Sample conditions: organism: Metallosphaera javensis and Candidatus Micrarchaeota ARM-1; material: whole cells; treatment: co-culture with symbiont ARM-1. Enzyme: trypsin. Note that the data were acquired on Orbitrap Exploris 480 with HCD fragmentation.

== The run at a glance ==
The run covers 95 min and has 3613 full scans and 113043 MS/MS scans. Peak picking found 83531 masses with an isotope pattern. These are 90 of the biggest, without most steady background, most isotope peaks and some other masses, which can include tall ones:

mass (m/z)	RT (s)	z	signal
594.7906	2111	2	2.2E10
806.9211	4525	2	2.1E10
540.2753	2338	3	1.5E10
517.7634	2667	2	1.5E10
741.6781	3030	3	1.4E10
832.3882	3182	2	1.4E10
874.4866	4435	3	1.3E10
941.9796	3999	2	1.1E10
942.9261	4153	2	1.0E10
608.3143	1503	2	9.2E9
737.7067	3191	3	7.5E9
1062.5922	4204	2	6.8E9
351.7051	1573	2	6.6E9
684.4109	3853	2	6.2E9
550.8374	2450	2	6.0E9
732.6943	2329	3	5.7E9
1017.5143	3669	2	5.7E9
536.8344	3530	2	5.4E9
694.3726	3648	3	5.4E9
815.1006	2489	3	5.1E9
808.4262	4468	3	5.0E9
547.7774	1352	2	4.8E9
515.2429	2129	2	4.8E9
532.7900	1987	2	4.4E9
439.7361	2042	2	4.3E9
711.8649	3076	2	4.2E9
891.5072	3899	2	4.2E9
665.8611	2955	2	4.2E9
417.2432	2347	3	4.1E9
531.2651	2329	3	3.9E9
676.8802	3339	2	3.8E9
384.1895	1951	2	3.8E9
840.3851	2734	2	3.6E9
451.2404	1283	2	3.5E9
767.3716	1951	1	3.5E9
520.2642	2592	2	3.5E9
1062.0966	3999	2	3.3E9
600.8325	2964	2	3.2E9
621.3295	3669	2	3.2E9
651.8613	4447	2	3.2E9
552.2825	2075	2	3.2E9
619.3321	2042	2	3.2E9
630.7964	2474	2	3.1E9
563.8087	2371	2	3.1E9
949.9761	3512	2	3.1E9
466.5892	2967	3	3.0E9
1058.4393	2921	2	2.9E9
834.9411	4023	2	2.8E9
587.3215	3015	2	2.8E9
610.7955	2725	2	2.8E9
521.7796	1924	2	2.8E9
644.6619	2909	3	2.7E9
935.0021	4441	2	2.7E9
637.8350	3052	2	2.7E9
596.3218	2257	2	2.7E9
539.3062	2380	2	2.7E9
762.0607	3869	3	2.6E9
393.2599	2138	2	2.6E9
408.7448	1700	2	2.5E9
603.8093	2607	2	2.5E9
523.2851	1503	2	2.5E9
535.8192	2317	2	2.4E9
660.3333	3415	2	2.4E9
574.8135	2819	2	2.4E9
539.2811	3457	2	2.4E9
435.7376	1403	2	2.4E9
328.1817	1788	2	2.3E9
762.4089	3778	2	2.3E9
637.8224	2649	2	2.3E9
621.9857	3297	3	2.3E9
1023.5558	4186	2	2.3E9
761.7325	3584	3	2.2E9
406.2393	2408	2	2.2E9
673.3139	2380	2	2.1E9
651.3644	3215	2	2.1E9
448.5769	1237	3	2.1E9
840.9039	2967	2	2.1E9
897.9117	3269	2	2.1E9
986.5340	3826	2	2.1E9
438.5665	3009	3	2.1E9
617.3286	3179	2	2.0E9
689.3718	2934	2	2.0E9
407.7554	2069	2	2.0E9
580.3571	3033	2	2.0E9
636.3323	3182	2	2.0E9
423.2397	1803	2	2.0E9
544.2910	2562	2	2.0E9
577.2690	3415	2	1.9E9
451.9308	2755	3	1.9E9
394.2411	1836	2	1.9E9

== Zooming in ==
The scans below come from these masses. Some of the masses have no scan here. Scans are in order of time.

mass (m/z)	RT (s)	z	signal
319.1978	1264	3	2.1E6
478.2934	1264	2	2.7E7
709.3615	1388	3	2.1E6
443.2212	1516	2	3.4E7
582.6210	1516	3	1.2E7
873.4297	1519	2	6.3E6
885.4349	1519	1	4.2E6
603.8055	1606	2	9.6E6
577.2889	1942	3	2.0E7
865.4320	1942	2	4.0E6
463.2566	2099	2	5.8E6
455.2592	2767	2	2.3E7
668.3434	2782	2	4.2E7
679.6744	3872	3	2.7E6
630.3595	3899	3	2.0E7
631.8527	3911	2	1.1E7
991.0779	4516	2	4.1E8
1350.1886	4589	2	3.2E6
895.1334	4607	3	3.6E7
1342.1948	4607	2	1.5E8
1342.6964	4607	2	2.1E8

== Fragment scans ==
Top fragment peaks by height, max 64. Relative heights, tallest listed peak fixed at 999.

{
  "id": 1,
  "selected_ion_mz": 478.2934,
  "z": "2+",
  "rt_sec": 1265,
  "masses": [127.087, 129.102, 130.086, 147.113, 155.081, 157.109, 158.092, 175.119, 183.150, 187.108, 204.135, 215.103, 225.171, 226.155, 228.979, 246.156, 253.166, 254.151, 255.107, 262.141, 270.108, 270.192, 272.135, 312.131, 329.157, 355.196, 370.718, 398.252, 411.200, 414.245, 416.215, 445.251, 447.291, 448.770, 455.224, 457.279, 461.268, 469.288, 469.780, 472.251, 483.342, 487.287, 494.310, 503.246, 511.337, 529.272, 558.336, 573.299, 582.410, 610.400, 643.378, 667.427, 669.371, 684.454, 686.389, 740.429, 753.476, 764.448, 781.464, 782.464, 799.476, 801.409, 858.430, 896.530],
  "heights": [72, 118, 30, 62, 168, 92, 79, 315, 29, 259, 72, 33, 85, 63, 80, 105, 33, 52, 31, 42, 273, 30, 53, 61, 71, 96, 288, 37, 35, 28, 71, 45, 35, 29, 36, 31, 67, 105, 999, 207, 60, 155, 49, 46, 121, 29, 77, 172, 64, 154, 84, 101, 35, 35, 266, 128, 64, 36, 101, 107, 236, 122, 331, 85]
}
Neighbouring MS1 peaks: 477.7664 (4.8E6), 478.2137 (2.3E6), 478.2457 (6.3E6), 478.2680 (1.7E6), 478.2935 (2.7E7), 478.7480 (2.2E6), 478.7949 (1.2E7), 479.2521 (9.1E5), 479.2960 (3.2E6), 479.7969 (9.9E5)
Shortlist:
  RIQIVGNR (high)
What each peak is: 175.119 y1; 445.251 y4; 558.336 y5; 686.389 y6; 799.476 y7; 270.192 b2; 398.252 b3; 511.337 b4; 610.400 b5; 667.427 b6; 781.464 b7; 157.109 y1-H2O; 158.092 y1-NH3; 272.135 y2-NH3; 329.157 y3-NH3; 669.371 y6-NH3; 782.464 y7-NH3; 253.166 b2-NH3; 494.310 b4-NH3; 764.448 b7-NH3; 483.342 a4; 582.410 a5; 753.476 a7; 469.288 prec-H2O++; 469.780 prec-NH3++

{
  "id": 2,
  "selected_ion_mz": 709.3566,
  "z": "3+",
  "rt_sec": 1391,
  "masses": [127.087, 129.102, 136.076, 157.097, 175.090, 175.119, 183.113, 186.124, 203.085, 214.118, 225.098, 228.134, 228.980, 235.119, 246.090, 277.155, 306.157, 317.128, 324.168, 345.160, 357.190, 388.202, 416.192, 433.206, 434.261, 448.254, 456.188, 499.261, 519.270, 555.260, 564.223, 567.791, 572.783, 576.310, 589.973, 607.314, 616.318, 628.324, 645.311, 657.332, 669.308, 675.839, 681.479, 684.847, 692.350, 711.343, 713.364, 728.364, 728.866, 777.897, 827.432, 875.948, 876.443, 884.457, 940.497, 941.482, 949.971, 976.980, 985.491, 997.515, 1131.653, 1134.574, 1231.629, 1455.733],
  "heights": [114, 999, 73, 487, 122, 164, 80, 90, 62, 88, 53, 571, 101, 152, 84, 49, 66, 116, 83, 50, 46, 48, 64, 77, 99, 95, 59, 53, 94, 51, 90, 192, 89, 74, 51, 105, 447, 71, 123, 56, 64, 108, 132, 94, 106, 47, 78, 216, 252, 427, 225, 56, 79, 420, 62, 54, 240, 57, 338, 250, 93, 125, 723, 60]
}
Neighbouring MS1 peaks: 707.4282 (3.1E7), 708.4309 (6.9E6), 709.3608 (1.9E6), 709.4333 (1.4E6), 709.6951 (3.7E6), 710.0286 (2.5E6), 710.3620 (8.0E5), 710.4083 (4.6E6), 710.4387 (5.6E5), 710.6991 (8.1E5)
Shortlist:
  GVAMNVVSHPHGGGLHQSVSR (fairly high)
What each peak is: 175.119 y1; 448.254 y4; 576.310 y5; 713.364 y6; 357.190 y6++; 940.497 y9; 997.515 y10; 499.261 y10++; 1134.574 y11; 567.791 y11++; 1231.629 y12; 616.318 y12++; 684.847 y13++; 728.364 y14++; 777.897 y15++; 827.432 y16++; 884.457 y17++; 949.971 y18++; 985.491 y19++; 657.332 y19+++; 157.097 b2; 228.134 b3; 607.314 y12-H2O++; 675.839 y13-H2O++; 875.948 y17-NH3++; 976.980 y19-NH3++; 456.188 b5-NH3; 555.260 b6-NH3; 129.102 a2; 175.090 internal AM-CO; 186.124 internal NV-CO; 203.085 internal AM; 214.118 internal NV; 225.098 internal SH; 235.119 internal HP; 246.090 internal MN; 306.157 internal VSH-H2O; 317.128 internal AMN; 324.168 internal VSH; 345.160 internal MNV; 519.270 internal PHGGGL; 728.866 y14++ 13C; 876.443 y17-NH3++ 13C

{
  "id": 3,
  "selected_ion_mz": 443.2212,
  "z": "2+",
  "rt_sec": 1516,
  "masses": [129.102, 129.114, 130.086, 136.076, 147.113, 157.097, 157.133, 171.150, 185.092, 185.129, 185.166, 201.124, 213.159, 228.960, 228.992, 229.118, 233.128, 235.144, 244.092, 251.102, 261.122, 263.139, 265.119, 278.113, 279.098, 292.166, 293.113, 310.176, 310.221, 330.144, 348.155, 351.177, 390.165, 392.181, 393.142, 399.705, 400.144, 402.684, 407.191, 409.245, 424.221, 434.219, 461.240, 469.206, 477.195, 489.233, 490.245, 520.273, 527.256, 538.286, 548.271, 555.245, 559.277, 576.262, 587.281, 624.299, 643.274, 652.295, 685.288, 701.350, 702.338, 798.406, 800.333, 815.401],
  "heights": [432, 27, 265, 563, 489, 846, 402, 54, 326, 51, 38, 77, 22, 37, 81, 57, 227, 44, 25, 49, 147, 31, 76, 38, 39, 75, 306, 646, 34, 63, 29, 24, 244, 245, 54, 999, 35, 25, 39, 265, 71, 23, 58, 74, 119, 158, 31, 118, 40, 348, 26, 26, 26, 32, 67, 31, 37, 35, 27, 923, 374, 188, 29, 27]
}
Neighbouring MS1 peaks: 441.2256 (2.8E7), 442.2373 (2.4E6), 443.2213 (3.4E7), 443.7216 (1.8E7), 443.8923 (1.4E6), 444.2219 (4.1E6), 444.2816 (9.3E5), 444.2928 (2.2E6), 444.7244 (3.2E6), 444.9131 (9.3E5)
Shortlist:
  SPYEVYK (high)
What each peak is: 147.113 y1; 310.176 y2; 409.245 y3; 538.286 y4; 701.350 y5; 351.177 y5++; 798.406 y6; 399.705 y6++; 185.092 b2; 348.155 b3; 477.195 b4; 576.262 b5; 129.102 y1-H2O; 130.086 y1-NH3; 292.166 y2-H2O; 520.273 y4-H2O; 330.144 b3-H2O; 157.097 a2; 548.271 a5; 434.219 prec-H2O++; 201.124 internal EV-CO; 229.118 internal EV; 233.128 internal PY-CO; 235.144 internal VY-CO; 261.122 internal PY; 263.139 internal VY; 265.119 internal YE-CO; 293.113 internal YE; 390.165 internal PYE; 392.181 internal YEV; 489.233 internal PYEV; 555.245 internal YEVY; 652.295 internal PYEVY; 136.076 imm(Y)

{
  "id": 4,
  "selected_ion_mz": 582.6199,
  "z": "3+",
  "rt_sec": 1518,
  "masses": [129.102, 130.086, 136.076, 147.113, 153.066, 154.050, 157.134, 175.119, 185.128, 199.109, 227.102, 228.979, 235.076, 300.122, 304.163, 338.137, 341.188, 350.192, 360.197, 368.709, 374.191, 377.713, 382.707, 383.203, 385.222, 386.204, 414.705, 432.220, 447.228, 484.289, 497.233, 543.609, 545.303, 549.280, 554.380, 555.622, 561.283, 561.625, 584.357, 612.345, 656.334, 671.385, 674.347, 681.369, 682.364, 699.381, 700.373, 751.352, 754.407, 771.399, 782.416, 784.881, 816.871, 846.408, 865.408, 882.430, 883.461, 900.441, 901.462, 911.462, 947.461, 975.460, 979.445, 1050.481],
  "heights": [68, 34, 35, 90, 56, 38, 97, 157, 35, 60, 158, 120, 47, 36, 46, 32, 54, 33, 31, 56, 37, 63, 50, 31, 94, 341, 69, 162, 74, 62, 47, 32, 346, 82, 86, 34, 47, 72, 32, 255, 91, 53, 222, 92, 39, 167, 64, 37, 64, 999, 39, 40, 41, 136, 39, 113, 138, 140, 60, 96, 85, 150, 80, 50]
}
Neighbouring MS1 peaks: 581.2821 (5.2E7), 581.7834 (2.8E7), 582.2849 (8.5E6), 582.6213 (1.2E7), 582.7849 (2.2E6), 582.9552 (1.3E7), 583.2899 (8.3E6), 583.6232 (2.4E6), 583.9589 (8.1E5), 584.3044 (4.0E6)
Shortlist:
  LDRVQSM(+15.99)EPEIQER (high)
What each peak is: 175.119 y1; 304.163 y2; 432.220 y3; 545.303 y4; 674.347 y5; 771.399 y6; 386.204 y6++; 900.441 y7; 385.222 b3; 484.289 b4; 612.345 b5; 699.381 b6; 350.192 b6++; 846.408 b7; 975.460 b8; 656.334 y5-H2O; 882.430 y7-H2O; 681.369 b6-H2O; 341.188 b6-H2O++; 782.416 b7-CH4SO; 414.705 b7-H2O++; 911.462 b8-CH4SO; 671.385 a6; 947.461 a8; 199.109 internal EP-CO; 227.102 internal EP; 235.076 internal SM(+15.99)

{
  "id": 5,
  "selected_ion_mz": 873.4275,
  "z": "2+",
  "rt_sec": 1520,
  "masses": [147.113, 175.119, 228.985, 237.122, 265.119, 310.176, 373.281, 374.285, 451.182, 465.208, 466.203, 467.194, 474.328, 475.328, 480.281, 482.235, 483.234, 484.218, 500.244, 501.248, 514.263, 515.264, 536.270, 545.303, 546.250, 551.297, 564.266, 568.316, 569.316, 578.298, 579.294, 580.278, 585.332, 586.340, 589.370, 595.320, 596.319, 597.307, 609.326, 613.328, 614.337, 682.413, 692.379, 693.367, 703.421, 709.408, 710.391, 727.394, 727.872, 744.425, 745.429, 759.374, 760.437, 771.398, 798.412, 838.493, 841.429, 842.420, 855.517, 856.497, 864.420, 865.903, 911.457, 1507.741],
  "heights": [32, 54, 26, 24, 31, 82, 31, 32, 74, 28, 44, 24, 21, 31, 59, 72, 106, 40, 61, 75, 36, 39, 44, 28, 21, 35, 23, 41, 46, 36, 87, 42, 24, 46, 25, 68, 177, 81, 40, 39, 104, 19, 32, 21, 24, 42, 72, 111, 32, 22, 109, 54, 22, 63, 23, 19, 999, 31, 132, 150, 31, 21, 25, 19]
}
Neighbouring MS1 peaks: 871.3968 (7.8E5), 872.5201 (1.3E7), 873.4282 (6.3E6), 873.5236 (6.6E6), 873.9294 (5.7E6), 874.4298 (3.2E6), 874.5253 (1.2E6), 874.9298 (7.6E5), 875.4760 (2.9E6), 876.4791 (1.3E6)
Same neutral mass as scan 4, at another charge and at about the same time. The peaks in common include scan 4's y1, y4 and y6.
Shortlist:
  LDRVQSM(+15.99)EPEIQER (fairly high)
What each peak is: 175.119 y1; 545.303 y4; 771.398 y6; 759.374 y12++; 595.320 b5-NH3; 911.457 b8-CH4SO; 1507.741 b13-CH4SO; 841.429 prec-CH4SO++; 864.420 prec-H2O++

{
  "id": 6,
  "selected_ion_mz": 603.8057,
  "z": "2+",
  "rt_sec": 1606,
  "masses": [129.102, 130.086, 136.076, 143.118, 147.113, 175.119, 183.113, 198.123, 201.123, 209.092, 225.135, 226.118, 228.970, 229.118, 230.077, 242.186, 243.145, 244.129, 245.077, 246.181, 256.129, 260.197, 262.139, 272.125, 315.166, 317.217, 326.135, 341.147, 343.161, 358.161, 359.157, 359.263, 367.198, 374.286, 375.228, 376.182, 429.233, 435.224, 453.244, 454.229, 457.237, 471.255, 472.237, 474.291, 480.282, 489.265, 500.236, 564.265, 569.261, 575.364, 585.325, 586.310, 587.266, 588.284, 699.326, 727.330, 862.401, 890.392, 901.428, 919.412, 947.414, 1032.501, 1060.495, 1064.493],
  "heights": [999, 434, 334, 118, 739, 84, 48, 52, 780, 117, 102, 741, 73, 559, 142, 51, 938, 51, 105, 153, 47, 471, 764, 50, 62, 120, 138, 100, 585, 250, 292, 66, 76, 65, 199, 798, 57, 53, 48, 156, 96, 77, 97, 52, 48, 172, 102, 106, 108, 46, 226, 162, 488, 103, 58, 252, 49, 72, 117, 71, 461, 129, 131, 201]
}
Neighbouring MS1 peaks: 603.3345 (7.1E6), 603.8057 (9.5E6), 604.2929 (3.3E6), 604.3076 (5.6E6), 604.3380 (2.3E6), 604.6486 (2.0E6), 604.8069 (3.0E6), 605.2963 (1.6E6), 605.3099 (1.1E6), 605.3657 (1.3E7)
Shortlist:
  K(+14.02)YEEYYGIK (fairly high)
What each peak is: 147.113 y1; 260.197 y2; 317.217 y3; 480.282 y4; 901.428 y7; 1064.493 y8; 435.224 b3; 564.265 b4; 727.330 b5; 890.392 b6; 947.414 b7; 1060.495 b8; 129.102 y1-H2O; 130.086 y1-NH3; 242.186 y2-H2O; 862.401 a6; 1032.501 a8; 136.076 imm(Y)

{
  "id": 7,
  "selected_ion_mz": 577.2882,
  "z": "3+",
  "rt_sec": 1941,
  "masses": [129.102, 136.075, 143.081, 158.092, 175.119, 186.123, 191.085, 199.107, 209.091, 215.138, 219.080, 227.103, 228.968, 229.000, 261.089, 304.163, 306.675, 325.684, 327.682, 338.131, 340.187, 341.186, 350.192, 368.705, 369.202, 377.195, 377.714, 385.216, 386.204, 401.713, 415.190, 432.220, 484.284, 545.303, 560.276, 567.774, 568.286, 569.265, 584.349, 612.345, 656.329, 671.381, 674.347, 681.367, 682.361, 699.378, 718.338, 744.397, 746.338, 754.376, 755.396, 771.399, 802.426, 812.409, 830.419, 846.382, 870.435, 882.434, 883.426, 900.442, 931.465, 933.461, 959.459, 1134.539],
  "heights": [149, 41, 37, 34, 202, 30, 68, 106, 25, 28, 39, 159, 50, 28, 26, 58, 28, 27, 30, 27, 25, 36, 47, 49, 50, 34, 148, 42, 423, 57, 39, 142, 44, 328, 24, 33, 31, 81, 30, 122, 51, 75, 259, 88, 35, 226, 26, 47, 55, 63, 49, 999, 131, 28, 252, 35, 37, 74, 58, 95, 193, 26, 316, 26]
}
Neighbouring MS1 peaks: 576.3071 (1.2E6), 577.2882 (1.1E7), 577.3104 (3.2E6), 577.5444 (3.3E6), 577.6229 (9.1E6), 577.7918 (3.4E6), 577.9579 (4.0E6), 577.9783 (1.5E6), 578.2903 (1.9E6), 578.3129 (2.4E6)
Relative to scan 4, this peptide measures about 16.00 Da lighter. Shared peaks include scan 4's y1, y2, y3, y4, y5, y6, y6++ and y7. Moved by the same mass: scan 4's b7 to 830.419, b8 to 959.459.
Shortlist:
  LDRVQSMEPEIQER (high)
What each peak is: 175.119 y1; 304.163 y2; 432.220 y3; 545.303 y4; 674.347 y5; 771.399 y6; 386.204 y6++; 900.442 y7; 385.216 b3; 484.284 b4; 612.345 b5; 306.675 b5++; 699.378 b6; 350.192 b6++; 830.419 b7; 959.459 b8; 158.092 y1-NH3; 415.190 y3-NH3; 656.329 y5-H2O; 754.376 y6-NH3; 377.195 y6-H2O++; 882.434 y7-H2O; 681.367 b6-H2O; 341.186 b6-H2O++; 812.409 b7-H2O; 584.349 a5; 671.381 a6; 802.426 a7; 931.465 a8; 191.085 internal SM-CO; 199.107 internal EP-CO; 209.091 internal EP-H2O; 219.080 internal SM; 227.103 internal EP; 261.089 internal ME; 340.187 internal PEI

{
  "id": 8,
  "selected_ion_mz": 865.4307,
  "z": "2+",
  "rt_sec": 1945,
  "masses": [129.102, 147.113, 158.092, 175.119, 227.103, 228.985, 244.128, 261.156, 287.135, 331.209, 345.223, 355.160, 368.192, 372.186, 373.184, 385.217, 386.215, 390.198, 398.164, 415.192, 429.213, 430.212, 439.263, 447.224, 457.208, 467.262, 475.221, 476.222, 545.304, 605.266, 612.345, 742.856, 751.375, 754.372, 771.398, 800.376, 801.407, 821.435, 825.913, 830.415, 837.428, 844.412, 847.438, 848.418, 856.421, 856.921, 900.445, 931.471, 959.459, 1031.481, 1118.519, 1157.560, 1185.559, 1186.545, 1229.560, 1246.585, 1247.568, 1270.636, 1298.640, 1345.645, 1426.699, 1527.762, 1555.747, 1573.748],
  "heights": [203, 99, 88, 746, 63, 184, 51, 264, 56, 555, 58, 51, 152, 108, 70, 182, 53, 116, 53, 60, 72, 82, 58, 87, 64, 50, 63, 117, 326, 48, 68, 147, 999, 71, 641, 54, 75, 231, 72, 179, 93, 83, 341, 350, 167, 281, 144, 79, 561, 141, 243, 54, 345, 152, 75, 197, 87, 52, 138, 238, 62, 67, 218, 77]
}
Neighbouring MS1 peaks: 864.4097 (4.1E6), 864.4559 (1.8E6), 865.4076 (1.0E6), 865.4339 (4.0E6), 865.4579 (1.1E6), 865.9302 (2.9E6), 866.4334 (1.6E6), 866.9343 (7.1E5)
The same neutral mass as scan 7, in a different charge state and at about the same time. The peaks in common include scan 7's b3, b5, b7, b8, y1, y4, y6 and y7.
Shortlist:
  LDRVQSMEPEIQER (high)
What each peak is: 175.119 y1; 545.304 y4; 771.398 y6; 900.445 y7; 1031.481 y8; 1118.519 y9; 1246.585 y10; 1345.645 y11; 751.375 y12++; 385.217 b3; 612.345 b5; 830.415 b7; 959.459 b8; 1185.559 b10; 1298.640 b11; 1426.699 b12; 1555.747 b13; 158.092 y1-NH3; 287.135 y2-NH3; 415.192 y3-NH3; 754.372 y6-NH3; 1229.560 y10-NH3; 742.856 y12-NH3++; 800.376 y13-NH3++; 368.192 b3-NH3; 467.262 b4-NH3; 931.471 a8; 1157.560 a10; 856.421 prec-H2O++; 856.921 prec-NH3++; 227.103 internal EP

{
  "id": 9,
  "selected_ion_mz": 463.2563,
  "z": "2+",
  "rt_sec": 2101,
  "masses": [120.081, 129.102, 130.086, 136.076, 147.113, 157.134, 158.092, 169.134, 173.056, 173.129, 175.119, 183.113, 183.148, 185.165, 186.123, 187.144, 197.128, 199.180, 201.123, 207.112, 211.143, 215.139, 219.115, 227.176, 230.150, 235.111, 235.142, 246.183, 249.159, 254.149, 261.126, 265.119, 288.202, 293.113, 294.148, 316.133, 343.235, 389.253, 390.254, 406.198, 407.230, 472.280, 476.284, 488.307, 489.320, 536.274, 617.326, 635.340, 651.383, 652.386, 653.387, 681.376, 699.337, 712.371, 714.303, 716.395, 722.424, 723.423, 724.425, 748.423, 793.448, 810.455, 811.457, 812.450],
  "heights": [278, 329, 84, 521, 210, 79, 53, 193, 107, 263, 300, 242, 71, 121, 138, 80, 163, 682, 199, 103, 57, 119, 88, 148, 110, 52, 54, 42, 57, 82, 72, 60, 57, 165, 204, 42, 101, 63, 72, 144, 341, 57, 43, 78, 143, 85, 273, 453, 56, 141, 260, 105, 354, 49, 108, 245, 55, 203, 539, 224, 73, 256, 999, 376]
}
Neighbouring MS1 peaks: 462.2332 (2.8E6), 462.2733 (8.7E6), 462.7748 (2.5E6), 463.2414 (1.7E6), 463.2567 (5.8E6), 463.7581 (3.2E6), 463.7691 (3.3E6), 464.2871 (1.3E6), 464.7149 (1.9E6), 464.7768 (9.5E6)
Shortlist:
  ILYELM(+15.99)K (high)
What each peak is: 147.113 y1; 294.148 y2; 407.230 y3; 536.274 y4; 699.337 y5; 227.176 b2; 129.102 y1-H2O; 130.086 y1-NH3; 230.150 y2-CH4SO; 343.235 y3-CH4SO; 635.340 y5-CH4SO; 748.423 y6-CH4SO; 199.180 a2; 406.198 internal LYE; 136.076 imm(Y)

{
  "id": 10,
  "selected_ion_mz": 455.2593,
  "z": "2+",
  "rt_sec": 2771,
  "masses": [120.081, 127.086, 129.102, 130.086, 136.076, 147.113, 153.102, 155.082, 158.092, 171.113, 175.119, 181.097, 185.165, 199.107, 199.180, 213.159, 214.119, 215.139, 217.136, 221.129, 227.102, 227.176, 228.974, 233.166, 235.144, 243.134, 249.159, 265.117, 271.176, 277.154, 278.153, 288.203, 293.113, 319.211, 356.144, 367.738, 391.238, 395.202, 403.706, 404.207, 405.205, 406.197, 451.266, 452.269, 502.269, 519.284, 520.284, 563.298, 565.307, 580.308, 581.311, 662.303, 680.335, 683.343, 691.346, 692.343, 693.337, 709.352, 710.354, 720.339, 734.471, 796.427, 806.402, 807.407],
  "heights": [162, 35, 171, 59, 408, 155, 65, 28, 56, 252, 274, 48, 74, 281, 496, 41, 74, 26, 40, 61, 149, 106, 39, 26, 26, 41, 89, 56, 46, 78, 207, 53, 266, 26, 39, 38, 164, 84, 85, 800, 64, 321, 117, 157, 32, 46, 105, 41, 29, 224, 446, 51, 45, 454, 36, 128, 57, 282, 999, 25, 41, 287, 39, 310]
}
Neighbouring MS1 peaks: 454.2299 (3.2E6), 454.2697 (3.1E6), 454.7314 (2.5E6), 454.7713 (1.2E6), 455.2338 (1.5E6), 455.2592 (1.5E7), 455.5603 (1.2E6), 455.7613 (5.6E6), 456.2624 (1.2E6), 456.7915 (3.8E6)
Compared with scan 9, the neutral mass is about 15.99 Da lighter. Shared peaks include scan 9's b2 and y1. Shifted by that mass: that scan's y2 to 278.153, y3 to 391.238, y4 to 520.284, y5 to 683.343.
Shortlist:
  ILYELMK (high)
What each peak is: 147.113 y1; 278.153 y2; 391.238 y3; 520.284 y4; 683.343 y5; 796.427 y6; 227.176 b2; 519.284 b4; 129.102 y1-H2O; 130.086 y1-NH3; 502.269 y4-H2O; 199.180 a2; 406.197 internal LYE; 136.076 imm(Y)

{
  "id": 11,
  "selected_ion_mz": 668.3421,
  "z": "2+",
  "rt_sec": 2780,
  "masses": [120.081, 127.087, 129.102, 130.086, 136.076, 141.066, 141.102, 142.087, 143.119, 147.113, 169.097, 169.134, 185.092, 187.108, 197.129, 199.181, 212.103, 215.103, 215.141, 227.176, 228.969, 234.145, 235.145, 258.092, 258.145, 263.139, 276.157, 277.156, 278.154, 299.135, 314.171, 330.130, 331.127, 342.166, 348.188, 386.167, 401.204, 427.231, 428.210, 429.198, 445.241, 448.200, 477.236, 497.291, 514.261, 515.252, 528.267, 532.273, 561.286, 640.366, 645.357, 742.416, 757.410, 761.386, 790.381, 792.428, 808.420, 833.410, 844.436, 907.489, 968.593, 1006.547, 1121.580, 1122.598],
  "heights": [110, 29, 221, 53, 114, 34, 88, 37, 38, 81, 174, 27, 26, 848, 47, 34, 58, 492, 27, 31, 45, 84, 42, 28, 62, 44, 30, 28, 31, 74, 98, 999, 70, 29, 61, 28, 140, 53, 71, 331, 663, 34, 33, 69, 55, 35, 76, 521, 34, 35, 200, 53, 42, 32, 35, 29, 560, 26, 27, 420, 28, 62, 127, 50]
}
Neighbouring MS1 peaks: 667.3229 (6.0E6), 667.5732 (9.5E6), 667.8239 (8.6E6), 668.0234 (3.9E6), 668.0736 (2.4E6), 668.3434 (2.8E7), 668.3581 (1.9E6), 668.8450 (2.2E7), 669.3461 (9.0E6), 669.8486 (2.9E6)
Shortlist:
  N(+0.98)VDVVYISPNSK (high)
What each peak is: 147.113 y1; 234.145 y2; 348.188 y3; 445.241 y4; 532.273 y5; 645.357 y6; 808.420 y7; 907.489 y8; 1121.580 y10; 215.103 b2; 330.130 b3; 429.198 b4; 528.267 b5; 129.102 y1-H2O; 130.086 y1-NH3; 427.231 y4-H2O; 428.210 y4-NH3; 514.261 y5-H2O; 187.108 a2; 401.204 a4; 185.092 internal SP; 212.103 internal PN; 235.145 internal VY-CO; 263.139 internal VY; 277.156 internal YI; 299.135 internal SPN; 314.171 internal VDV; 386.167 internal SPNS; 477.236 internal DVVY; 136.076 imm(Y)

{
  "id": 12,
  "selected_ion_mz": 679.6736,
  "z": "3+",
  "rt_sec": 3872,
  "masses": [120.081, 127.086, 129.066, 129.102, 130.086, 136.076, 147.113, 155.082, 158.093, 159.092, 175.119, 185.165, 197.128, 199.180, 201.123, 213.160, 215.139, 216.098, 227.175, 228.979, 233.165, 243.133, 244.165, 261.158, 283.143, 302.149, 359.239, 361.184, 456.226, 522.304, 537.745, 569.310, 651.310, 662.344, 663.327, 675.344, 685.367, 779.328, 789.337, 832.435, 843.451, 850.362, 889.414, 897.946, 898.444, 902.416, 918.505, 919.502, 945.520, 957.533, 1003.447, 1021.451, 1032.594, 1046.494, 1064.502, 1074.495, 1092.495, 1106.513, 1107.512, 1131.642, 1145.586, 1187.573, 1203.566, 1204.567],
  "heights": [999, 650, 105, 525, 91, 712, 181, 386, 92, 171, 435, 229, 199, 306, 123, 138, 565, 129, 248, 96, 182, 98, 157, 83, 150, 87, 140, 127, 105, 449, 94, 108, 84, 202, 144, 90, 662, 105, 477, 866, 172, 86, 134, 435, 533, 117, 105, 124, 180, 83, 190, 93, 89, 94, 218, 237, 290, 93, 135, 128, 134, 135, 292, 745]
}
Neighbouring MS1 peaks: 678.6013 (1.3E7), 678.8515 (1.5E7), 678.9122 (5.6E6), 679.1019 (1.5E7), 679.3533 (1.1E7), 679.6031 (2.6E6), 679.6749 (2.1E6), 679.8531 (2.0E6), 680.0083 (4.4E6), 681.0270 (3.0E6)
Shortlist:
  E(+14.02)VSYREENALFYYLAR (fairly high)
What each peak is: 175.119 y1; 359.239 y3; 522.304 y4; 685.367 y5; 832.435 y6; 945.520 y7; 897.946 y14++; 243.133 b2; 1021.451 b8; 1092.495 b9; 158.093 y1-NH3; 1003.447 b8-H2O; 1074.495 b9-H2O; 537.745 b9-H2O++; 1187.573 b10-H2O; 215.139 a2; 1064.502 a9; 233.165 internal LF-CO; 261.158 internal LF; 120.081 imm(F); 136.076 imm(Y); 898.444 y14++ 13C

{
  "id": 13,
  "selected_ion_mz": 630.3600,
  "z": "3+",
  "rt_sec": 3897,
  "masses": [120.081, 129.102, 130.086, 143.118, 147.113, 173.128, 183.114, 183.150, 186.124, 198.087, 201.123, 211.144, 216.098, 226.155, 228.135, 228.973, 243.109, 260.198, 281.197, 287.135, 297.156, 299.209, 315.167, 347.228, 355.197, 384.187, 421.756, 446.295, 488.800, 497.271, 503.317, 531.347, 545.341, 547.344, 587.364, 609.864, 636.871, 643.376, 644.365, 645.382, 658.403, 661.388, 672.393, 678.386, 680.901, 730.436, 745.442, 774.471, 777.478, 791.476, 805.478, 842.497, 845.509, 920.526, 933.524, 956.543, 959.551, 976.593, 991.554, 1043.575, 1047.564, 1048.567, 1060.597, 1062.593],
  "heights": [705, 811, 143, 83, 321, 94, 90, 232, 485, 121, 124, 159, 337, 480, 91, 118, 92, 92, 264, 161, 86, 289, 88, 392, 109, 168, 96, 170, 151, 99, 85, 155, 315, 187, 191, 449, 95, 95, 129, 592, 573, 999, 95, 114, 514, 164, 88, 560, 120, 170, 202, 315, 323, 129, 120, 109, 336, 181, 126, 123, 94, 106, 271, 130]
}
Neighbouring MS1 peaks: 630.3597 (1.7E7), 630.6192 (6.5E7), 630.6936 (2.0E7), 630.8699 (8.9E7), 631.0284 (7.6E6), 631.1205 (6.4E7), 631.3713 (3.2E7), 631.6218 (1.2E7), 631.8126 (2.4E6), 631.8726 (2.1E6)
Shortlist:
  RGLFLAFQNPIEISGVK (high)
What each peak is: 147.113 y1; 503.317 y5; 745.442 y7; 842.497 y8; 421.756 y8++; 956.543 y9; 587.364 b5; 658.403 b6; 805.478 b7; 933.524 b8; 1047.564 b9; 129.102 y1-H2O; 130.086 y1-NH3; 777.478 a7; 120.081 imm(F); 1048.567 b9 13C

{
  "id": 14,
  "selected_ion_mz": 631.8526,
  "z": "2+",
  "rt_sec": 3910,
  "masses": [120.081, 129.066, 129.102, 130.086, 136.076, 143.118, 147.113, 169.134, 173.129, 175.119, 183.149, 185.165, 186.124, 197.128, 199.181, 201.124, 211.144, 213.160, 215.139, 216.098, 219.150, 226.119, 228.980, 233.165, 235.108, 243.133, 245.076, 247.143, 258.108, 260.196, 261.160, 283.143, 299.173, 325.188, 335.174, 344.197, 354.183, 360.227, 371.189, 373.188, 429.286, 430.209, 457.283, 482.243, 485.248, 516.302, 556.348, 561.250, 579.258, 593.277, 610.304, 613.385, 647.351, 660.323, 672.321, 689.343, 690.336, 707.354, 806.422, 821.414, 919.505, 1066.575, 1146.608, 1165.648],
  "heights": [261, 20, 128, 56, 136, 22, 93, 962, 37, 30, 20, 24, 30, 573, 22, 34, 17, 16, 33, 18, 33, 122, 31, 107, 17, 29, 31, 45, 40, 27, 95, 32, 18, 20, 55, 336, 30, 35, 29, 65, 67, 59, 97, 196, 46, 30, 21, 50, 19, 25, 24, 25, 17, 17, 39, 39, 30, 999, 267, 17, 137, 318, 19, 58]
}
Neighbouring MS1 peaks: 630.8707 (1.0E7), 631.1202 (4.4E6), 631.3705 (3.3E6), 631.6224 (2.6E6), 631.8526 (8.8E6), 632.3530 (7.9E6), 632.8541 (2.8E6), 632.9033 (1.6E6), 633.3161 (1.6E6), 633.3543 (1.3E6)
Shortlist:
  PVFIVPQFGMK (high)
What each peak is: 147.113 y1; 335.174 y3; 482.243 y4; 610.304 y5; 707.354 y6; 354.183 y6++; 806.422 y7; 919.505 y8; 1066.575 y9; 1165.648 y10; 197.128 b2; 344.197 b3; 457.283 b4; 556.348 b5; 129.102 y1-H2O; 130.086 y1-NH3; 593.277 y5-NH3; 169.134 a2; 429.286 a4; 185.165 internal IV-CO; 213.160 internal IV; 219.150 internal VF-CO; 226.119 internal PQ; 233.165 internal FI-CO; 247.143 internal VF; 261.160 internal FI; 325.188 internal VPQ; 360.227 internal VFI; 373.188 internal PQF; 430.209 internal PQFG; 561.250 internal PQFGM; 120.081 imm(F)

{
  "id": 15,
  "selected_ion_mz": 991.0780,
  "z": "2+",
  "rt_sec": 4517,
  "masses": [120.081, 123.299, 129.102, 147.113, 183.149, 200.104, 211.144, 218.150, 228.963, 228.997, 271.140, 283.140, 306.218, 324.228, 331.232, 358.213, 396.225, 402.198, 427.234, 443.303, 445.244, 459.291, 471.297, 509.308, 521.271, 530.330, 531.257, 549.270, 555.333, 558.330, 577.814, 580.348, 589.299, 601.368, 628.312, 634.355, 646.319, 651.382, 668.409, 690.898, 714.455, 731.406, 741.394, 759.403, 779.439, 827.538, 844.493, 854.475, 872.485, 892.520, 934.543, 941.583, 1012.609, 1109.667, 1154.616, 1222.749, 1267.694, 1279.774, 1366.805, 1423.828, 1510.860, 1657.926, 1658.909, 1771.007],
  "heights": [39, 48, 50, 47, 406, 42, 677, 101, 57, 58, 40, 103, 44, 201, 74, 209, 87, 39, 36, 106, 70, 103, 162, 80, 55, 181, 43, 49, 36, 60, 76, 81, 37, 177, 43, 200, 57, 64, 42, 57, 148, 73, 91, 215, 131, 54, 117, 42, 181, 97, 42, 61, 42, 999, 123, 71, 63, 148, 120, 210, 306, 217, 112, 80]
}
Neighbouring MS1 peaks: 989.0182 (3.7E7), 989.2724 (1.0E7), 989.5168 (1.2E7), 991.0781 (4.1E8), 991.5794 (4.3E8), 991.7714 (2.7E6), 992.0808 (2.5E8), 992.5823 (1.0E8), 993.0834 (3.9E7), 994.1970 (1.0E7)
Shortlist:
  LPIFSGSGLPANILAAQIAK (high)
What each peak is: 147.113 y1; 218.150 y2; 331.232 y3; 459.291 y4; 530.330 y5; 601.368 y6; 714.455 y7; 827.538 y8; 941.583 y9; 1012.609 y10; 1109.667 y11; 555.333 y11++; 1222.749 y12; 1279.774 y13; 1366.805 y14; 1423.828 y15; 1510.860 y16; 1657.926 y17; 1771.007 y18; 934.543 y19++; 211.144 b2; 324.228 b3; 471.297 b4; 558.330 b5; 759.403 b8; 872.485 b9; 1154.616 b12; 1267.694 b13; 129.102 y1-H2O; 306.218 b3-H2O; 741.394 b8-H2O; 854.475 b9-H2O; 183.149 a2; 443.303 a4; 731.406 a8; 844.493 a9; 200.104 internal AQ; 271.140 internal AAQ; 283.140 internal PAN; 358.213 internal PIF; 396.225 internal LPAN; 445.244 internal PIFS; 509.308 internal PANIL; 580.348 internal PANILA; 589.299 internal PIFSGS; 120.081 imm(F)

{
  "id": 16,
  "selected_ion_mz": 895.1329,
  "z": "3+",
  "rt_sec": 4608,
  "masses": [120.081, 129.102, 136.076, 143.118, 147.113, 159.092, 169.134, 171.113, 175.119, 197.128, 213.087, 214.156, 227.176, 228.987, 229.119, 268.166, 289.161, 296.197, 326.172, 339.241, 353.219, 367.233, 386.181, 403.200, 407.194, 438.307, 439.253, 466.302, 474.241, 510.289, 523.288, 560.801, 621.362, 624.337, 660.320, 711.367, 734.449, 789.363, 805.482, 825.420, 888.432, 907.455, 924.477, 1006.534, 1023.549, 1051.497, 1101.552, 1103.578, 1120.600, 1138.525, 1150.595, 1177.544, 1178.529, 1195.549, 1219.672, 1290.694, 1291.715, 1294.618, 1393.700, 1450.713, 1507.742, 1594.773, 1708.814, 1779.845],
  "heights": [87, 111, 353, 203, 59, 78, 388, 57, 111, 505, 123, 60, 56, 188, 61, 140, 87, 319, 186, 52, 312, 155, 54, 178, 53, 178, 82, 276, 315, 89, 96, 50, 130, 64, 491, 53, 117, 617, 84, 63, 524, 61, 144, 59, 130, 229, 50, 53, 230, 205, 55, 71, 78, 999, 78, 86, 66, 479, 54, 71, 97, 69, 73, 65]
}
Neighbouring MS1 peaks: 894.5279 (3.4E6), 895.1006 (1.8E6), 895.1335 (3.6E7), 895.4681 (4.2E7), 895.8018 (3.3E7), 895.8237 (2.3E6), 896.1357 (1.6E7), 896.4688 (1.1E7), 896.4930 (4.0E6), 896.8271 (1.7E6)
Shortlist:
  GIPVVPDILANSGGVVGSYVEWANNR (high)
What each peak is: 175.119 y1; 289.161 y2; 403.200 y3; 474.241 y4; 660.320 y5; 789.363 y6; 888.432 y7; 1051.497 y8; 1138.525 y9; 1195.549 y10; 1294.618 y11; 1393.700 y12; 1450.713 y13; 1507.742 y14; 1594.773 y15; 1708.814 y16; 1779.845 y17; 171.113 b2; 268.166 b3; 367.233 b4; 466.302 b5; 1290.694 b14; 386.181 y3-NH3; 1177.544 y10-H2O; 1178.529 y10-NH3; 143.118 a2; 339.241 a4; 438.307 a5; 169.134 internal PV-CO; 197.128 internal PV; 213.087 internal PD; 227.176 internal IL; 229.119 internal DI; 296.197 internal PVV; 326.172 internal PDI; 407.194 internal VGSY; 439.253 internal PDIL; 510.289 internal PDILA; 621.362 internal PVVPDI; 624.337 internal PDILAN; 136.076 imm(Y); 159.092 imm(W)

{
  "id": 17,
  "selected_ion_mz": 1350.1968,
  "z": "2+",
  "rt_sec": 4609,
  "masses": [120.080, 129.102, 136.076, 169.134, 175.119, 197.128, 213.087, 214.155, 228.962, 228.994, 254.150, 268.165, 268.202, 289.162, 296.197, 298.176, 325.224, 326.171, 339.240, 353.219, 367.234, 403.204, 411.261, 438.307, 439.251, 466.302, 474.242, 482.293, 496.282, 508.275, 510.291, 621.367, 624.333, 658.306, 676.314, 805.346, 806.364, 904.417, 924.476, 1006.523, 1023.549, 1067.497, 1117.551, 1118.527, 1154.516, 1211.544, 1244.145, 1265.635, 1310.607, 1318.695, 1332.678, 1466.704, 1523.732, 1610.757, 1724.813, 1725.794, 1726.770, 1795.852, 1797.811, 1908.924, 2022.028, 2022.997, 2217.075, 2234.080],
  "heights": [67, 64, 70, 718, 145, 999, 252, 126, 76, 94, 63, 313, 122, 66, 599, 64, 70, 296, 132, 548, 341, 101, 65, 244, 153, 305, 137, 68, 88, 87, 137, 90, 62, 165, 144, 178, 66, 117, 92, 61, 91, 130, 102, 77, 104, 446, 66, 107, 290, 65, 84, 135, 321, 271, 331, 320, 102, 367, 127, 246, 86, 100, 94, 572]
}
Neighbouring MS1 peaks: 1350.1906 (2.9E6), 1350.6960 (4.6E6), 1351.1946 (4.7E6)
Relative to scan 16, this peptide measures about 16.00 Da heavier. The peaks in common include that scan's b3, b4, b5, y1, y2, y3 and y4. Shifted by that mass: scan 16's y5 to 676.314, y7 to 904.417, y8 to 1067.497, y9 to 1154.516, y10 to 1211.544.
Shortlist:
  GIPVVPDILANSGGVVGSYVEW(+15.99)ANNR (fairly high)
What each peak is: 175.119 y1; 289.162 y2; 403.204 y3; 474.242 y4; 676.314 y5; 904.417 y7; 1067.497 y8; 1154.516 y9; 1211.544 y10; 1310.607 y11; 1466.704 y13; 1523.732 y14; 1610.757 y15; 1724.813 y16; 1795.852 y17; 1908.924 y18; 2022.028 y19; 2234.080 y21; 1117.551 y21++; 268.165 b3; 367.234 b4; 466.302 b5; 2217.075 y21-NH3; 339.240 a4; 438.307 a5; 169.134 internal PV-CO; 197.128 internal PV; 213.087 internal PD; 296.197 internal PVV; 326.171 internal PDI; 508.275 internal PVVPD; 510.291 internal PDILA; 624.333 internal PDILAN; 136.076 imm(Y)

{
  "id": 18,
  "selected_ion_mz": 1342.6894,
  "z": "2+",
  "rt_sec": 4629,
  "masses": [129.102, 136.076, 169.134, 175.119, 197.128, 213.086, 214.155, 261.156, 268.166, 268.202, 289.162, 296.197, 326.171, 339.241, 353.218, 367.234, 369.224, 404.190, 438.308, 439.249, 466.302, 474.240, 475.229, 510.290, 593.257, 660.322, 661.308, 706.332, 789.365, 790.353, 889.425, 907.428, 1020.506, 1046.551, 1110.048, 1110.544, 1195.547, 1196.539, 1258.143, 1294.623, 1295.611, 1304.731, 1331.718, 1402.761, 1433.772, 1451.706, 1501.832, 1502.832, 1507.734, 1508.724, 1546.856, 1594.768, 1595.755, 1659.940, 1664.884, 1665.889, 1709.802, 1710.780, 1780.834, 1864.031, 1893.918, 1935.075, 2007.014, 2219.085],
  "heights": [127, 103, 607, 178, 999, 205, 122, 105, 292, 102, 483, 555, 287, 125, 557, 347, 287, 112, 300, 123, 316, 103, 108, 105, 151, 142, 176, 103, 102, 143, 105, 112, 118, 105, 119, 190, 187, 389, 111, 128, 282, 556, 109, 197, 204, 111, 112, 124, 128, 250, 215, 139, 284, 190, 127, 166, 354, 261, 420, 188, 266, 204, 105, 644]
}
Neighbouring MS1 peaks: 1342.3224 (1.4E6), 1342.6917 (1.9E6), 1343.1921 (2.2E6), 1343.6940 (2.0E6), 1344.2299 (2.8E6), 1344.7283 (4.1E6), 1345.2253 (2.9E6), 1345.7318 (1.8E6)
Relative to scan 16, the neutral mass is about 0.99 Da heavier. Shared peaks include that scan's b3, b4, b5, y1 and y2. Shifted by that mass: that scan's y3 to 404.190, y4 to 475.229, y5 to 661.308, y6 to 790.353, y7 to 889.425.
Shortlist:
  GIPVVPDILANSGGVVGSYVEWAN(+0.98)NR (fairly high)
What each peak is: 175.119 y1; 289.162 y2; 404.190 y3; 475.229 y4; 661.308 y5; 790.353 y6; 889.425 y7; 1196.539 y10; 1295.611 y11; 1451.706 y13; 1508.724 y14; 1595.755 y15; 1709.802 y16; 1780.834 y17; 1893.918 y18; 2007.014 y19; 2219.085 y21; 1110.048 y21++; 268.166 b3; 367.234 b4; 466.302 b5; 789.365 y15-H2O++; 339.241 a4; 438.308 a5; 296.197 internal PVV; 326.171 internal PDI; 136.076 imm(Y); 1110.544 y21++ 13C

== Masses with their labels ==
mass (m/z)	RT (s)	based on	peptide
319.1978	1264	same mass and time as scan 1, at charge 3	RIQIVGNR
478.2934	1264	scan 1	RIQIVGNR
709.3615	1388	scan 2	GVAMNVVSHPHGGGLHQSVSR
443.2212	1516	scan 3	SPYEVYK
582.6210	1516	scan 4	LDRVQSM(+15.99)EPEIQER
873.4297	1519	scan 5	LDRVQSM(+15.99)EPEIQER
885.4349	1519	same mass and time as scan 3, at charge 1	SPYEVYK
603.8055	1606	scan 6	K(+14.02)YEEYYGIK
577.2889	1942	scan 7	LDRVQSMEPEIQER
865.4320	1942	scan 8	LDRVQSMEPEIQER
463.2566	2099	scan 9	ILYELM(+15.99)K
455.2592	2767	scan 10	ILYELMK
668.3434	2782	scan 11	N(+0.98)VDVVYISPNSK
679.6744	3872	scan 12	E(+14.02)VSYREENALFYYLAR
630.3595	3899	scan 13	RGLFLAFQNPIEISGVK
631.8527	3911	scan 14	PVFIVPQFGMK
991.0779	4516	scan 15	LPIFSGSGLPANILAAQIAK
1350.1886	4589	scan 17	GIPVVPDILANSGGVVGSYVEW(+15.99)ANNR
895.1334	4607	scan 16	GIPVVPDILANSGGVVGSYVEWANNR
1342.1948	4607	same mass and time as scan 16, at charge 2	GIPVVPDILANSGGVVGSYVEWANNR
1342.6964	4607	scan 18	GIPVVPDILANSGGVVGSYVEWAN(+0.98)NR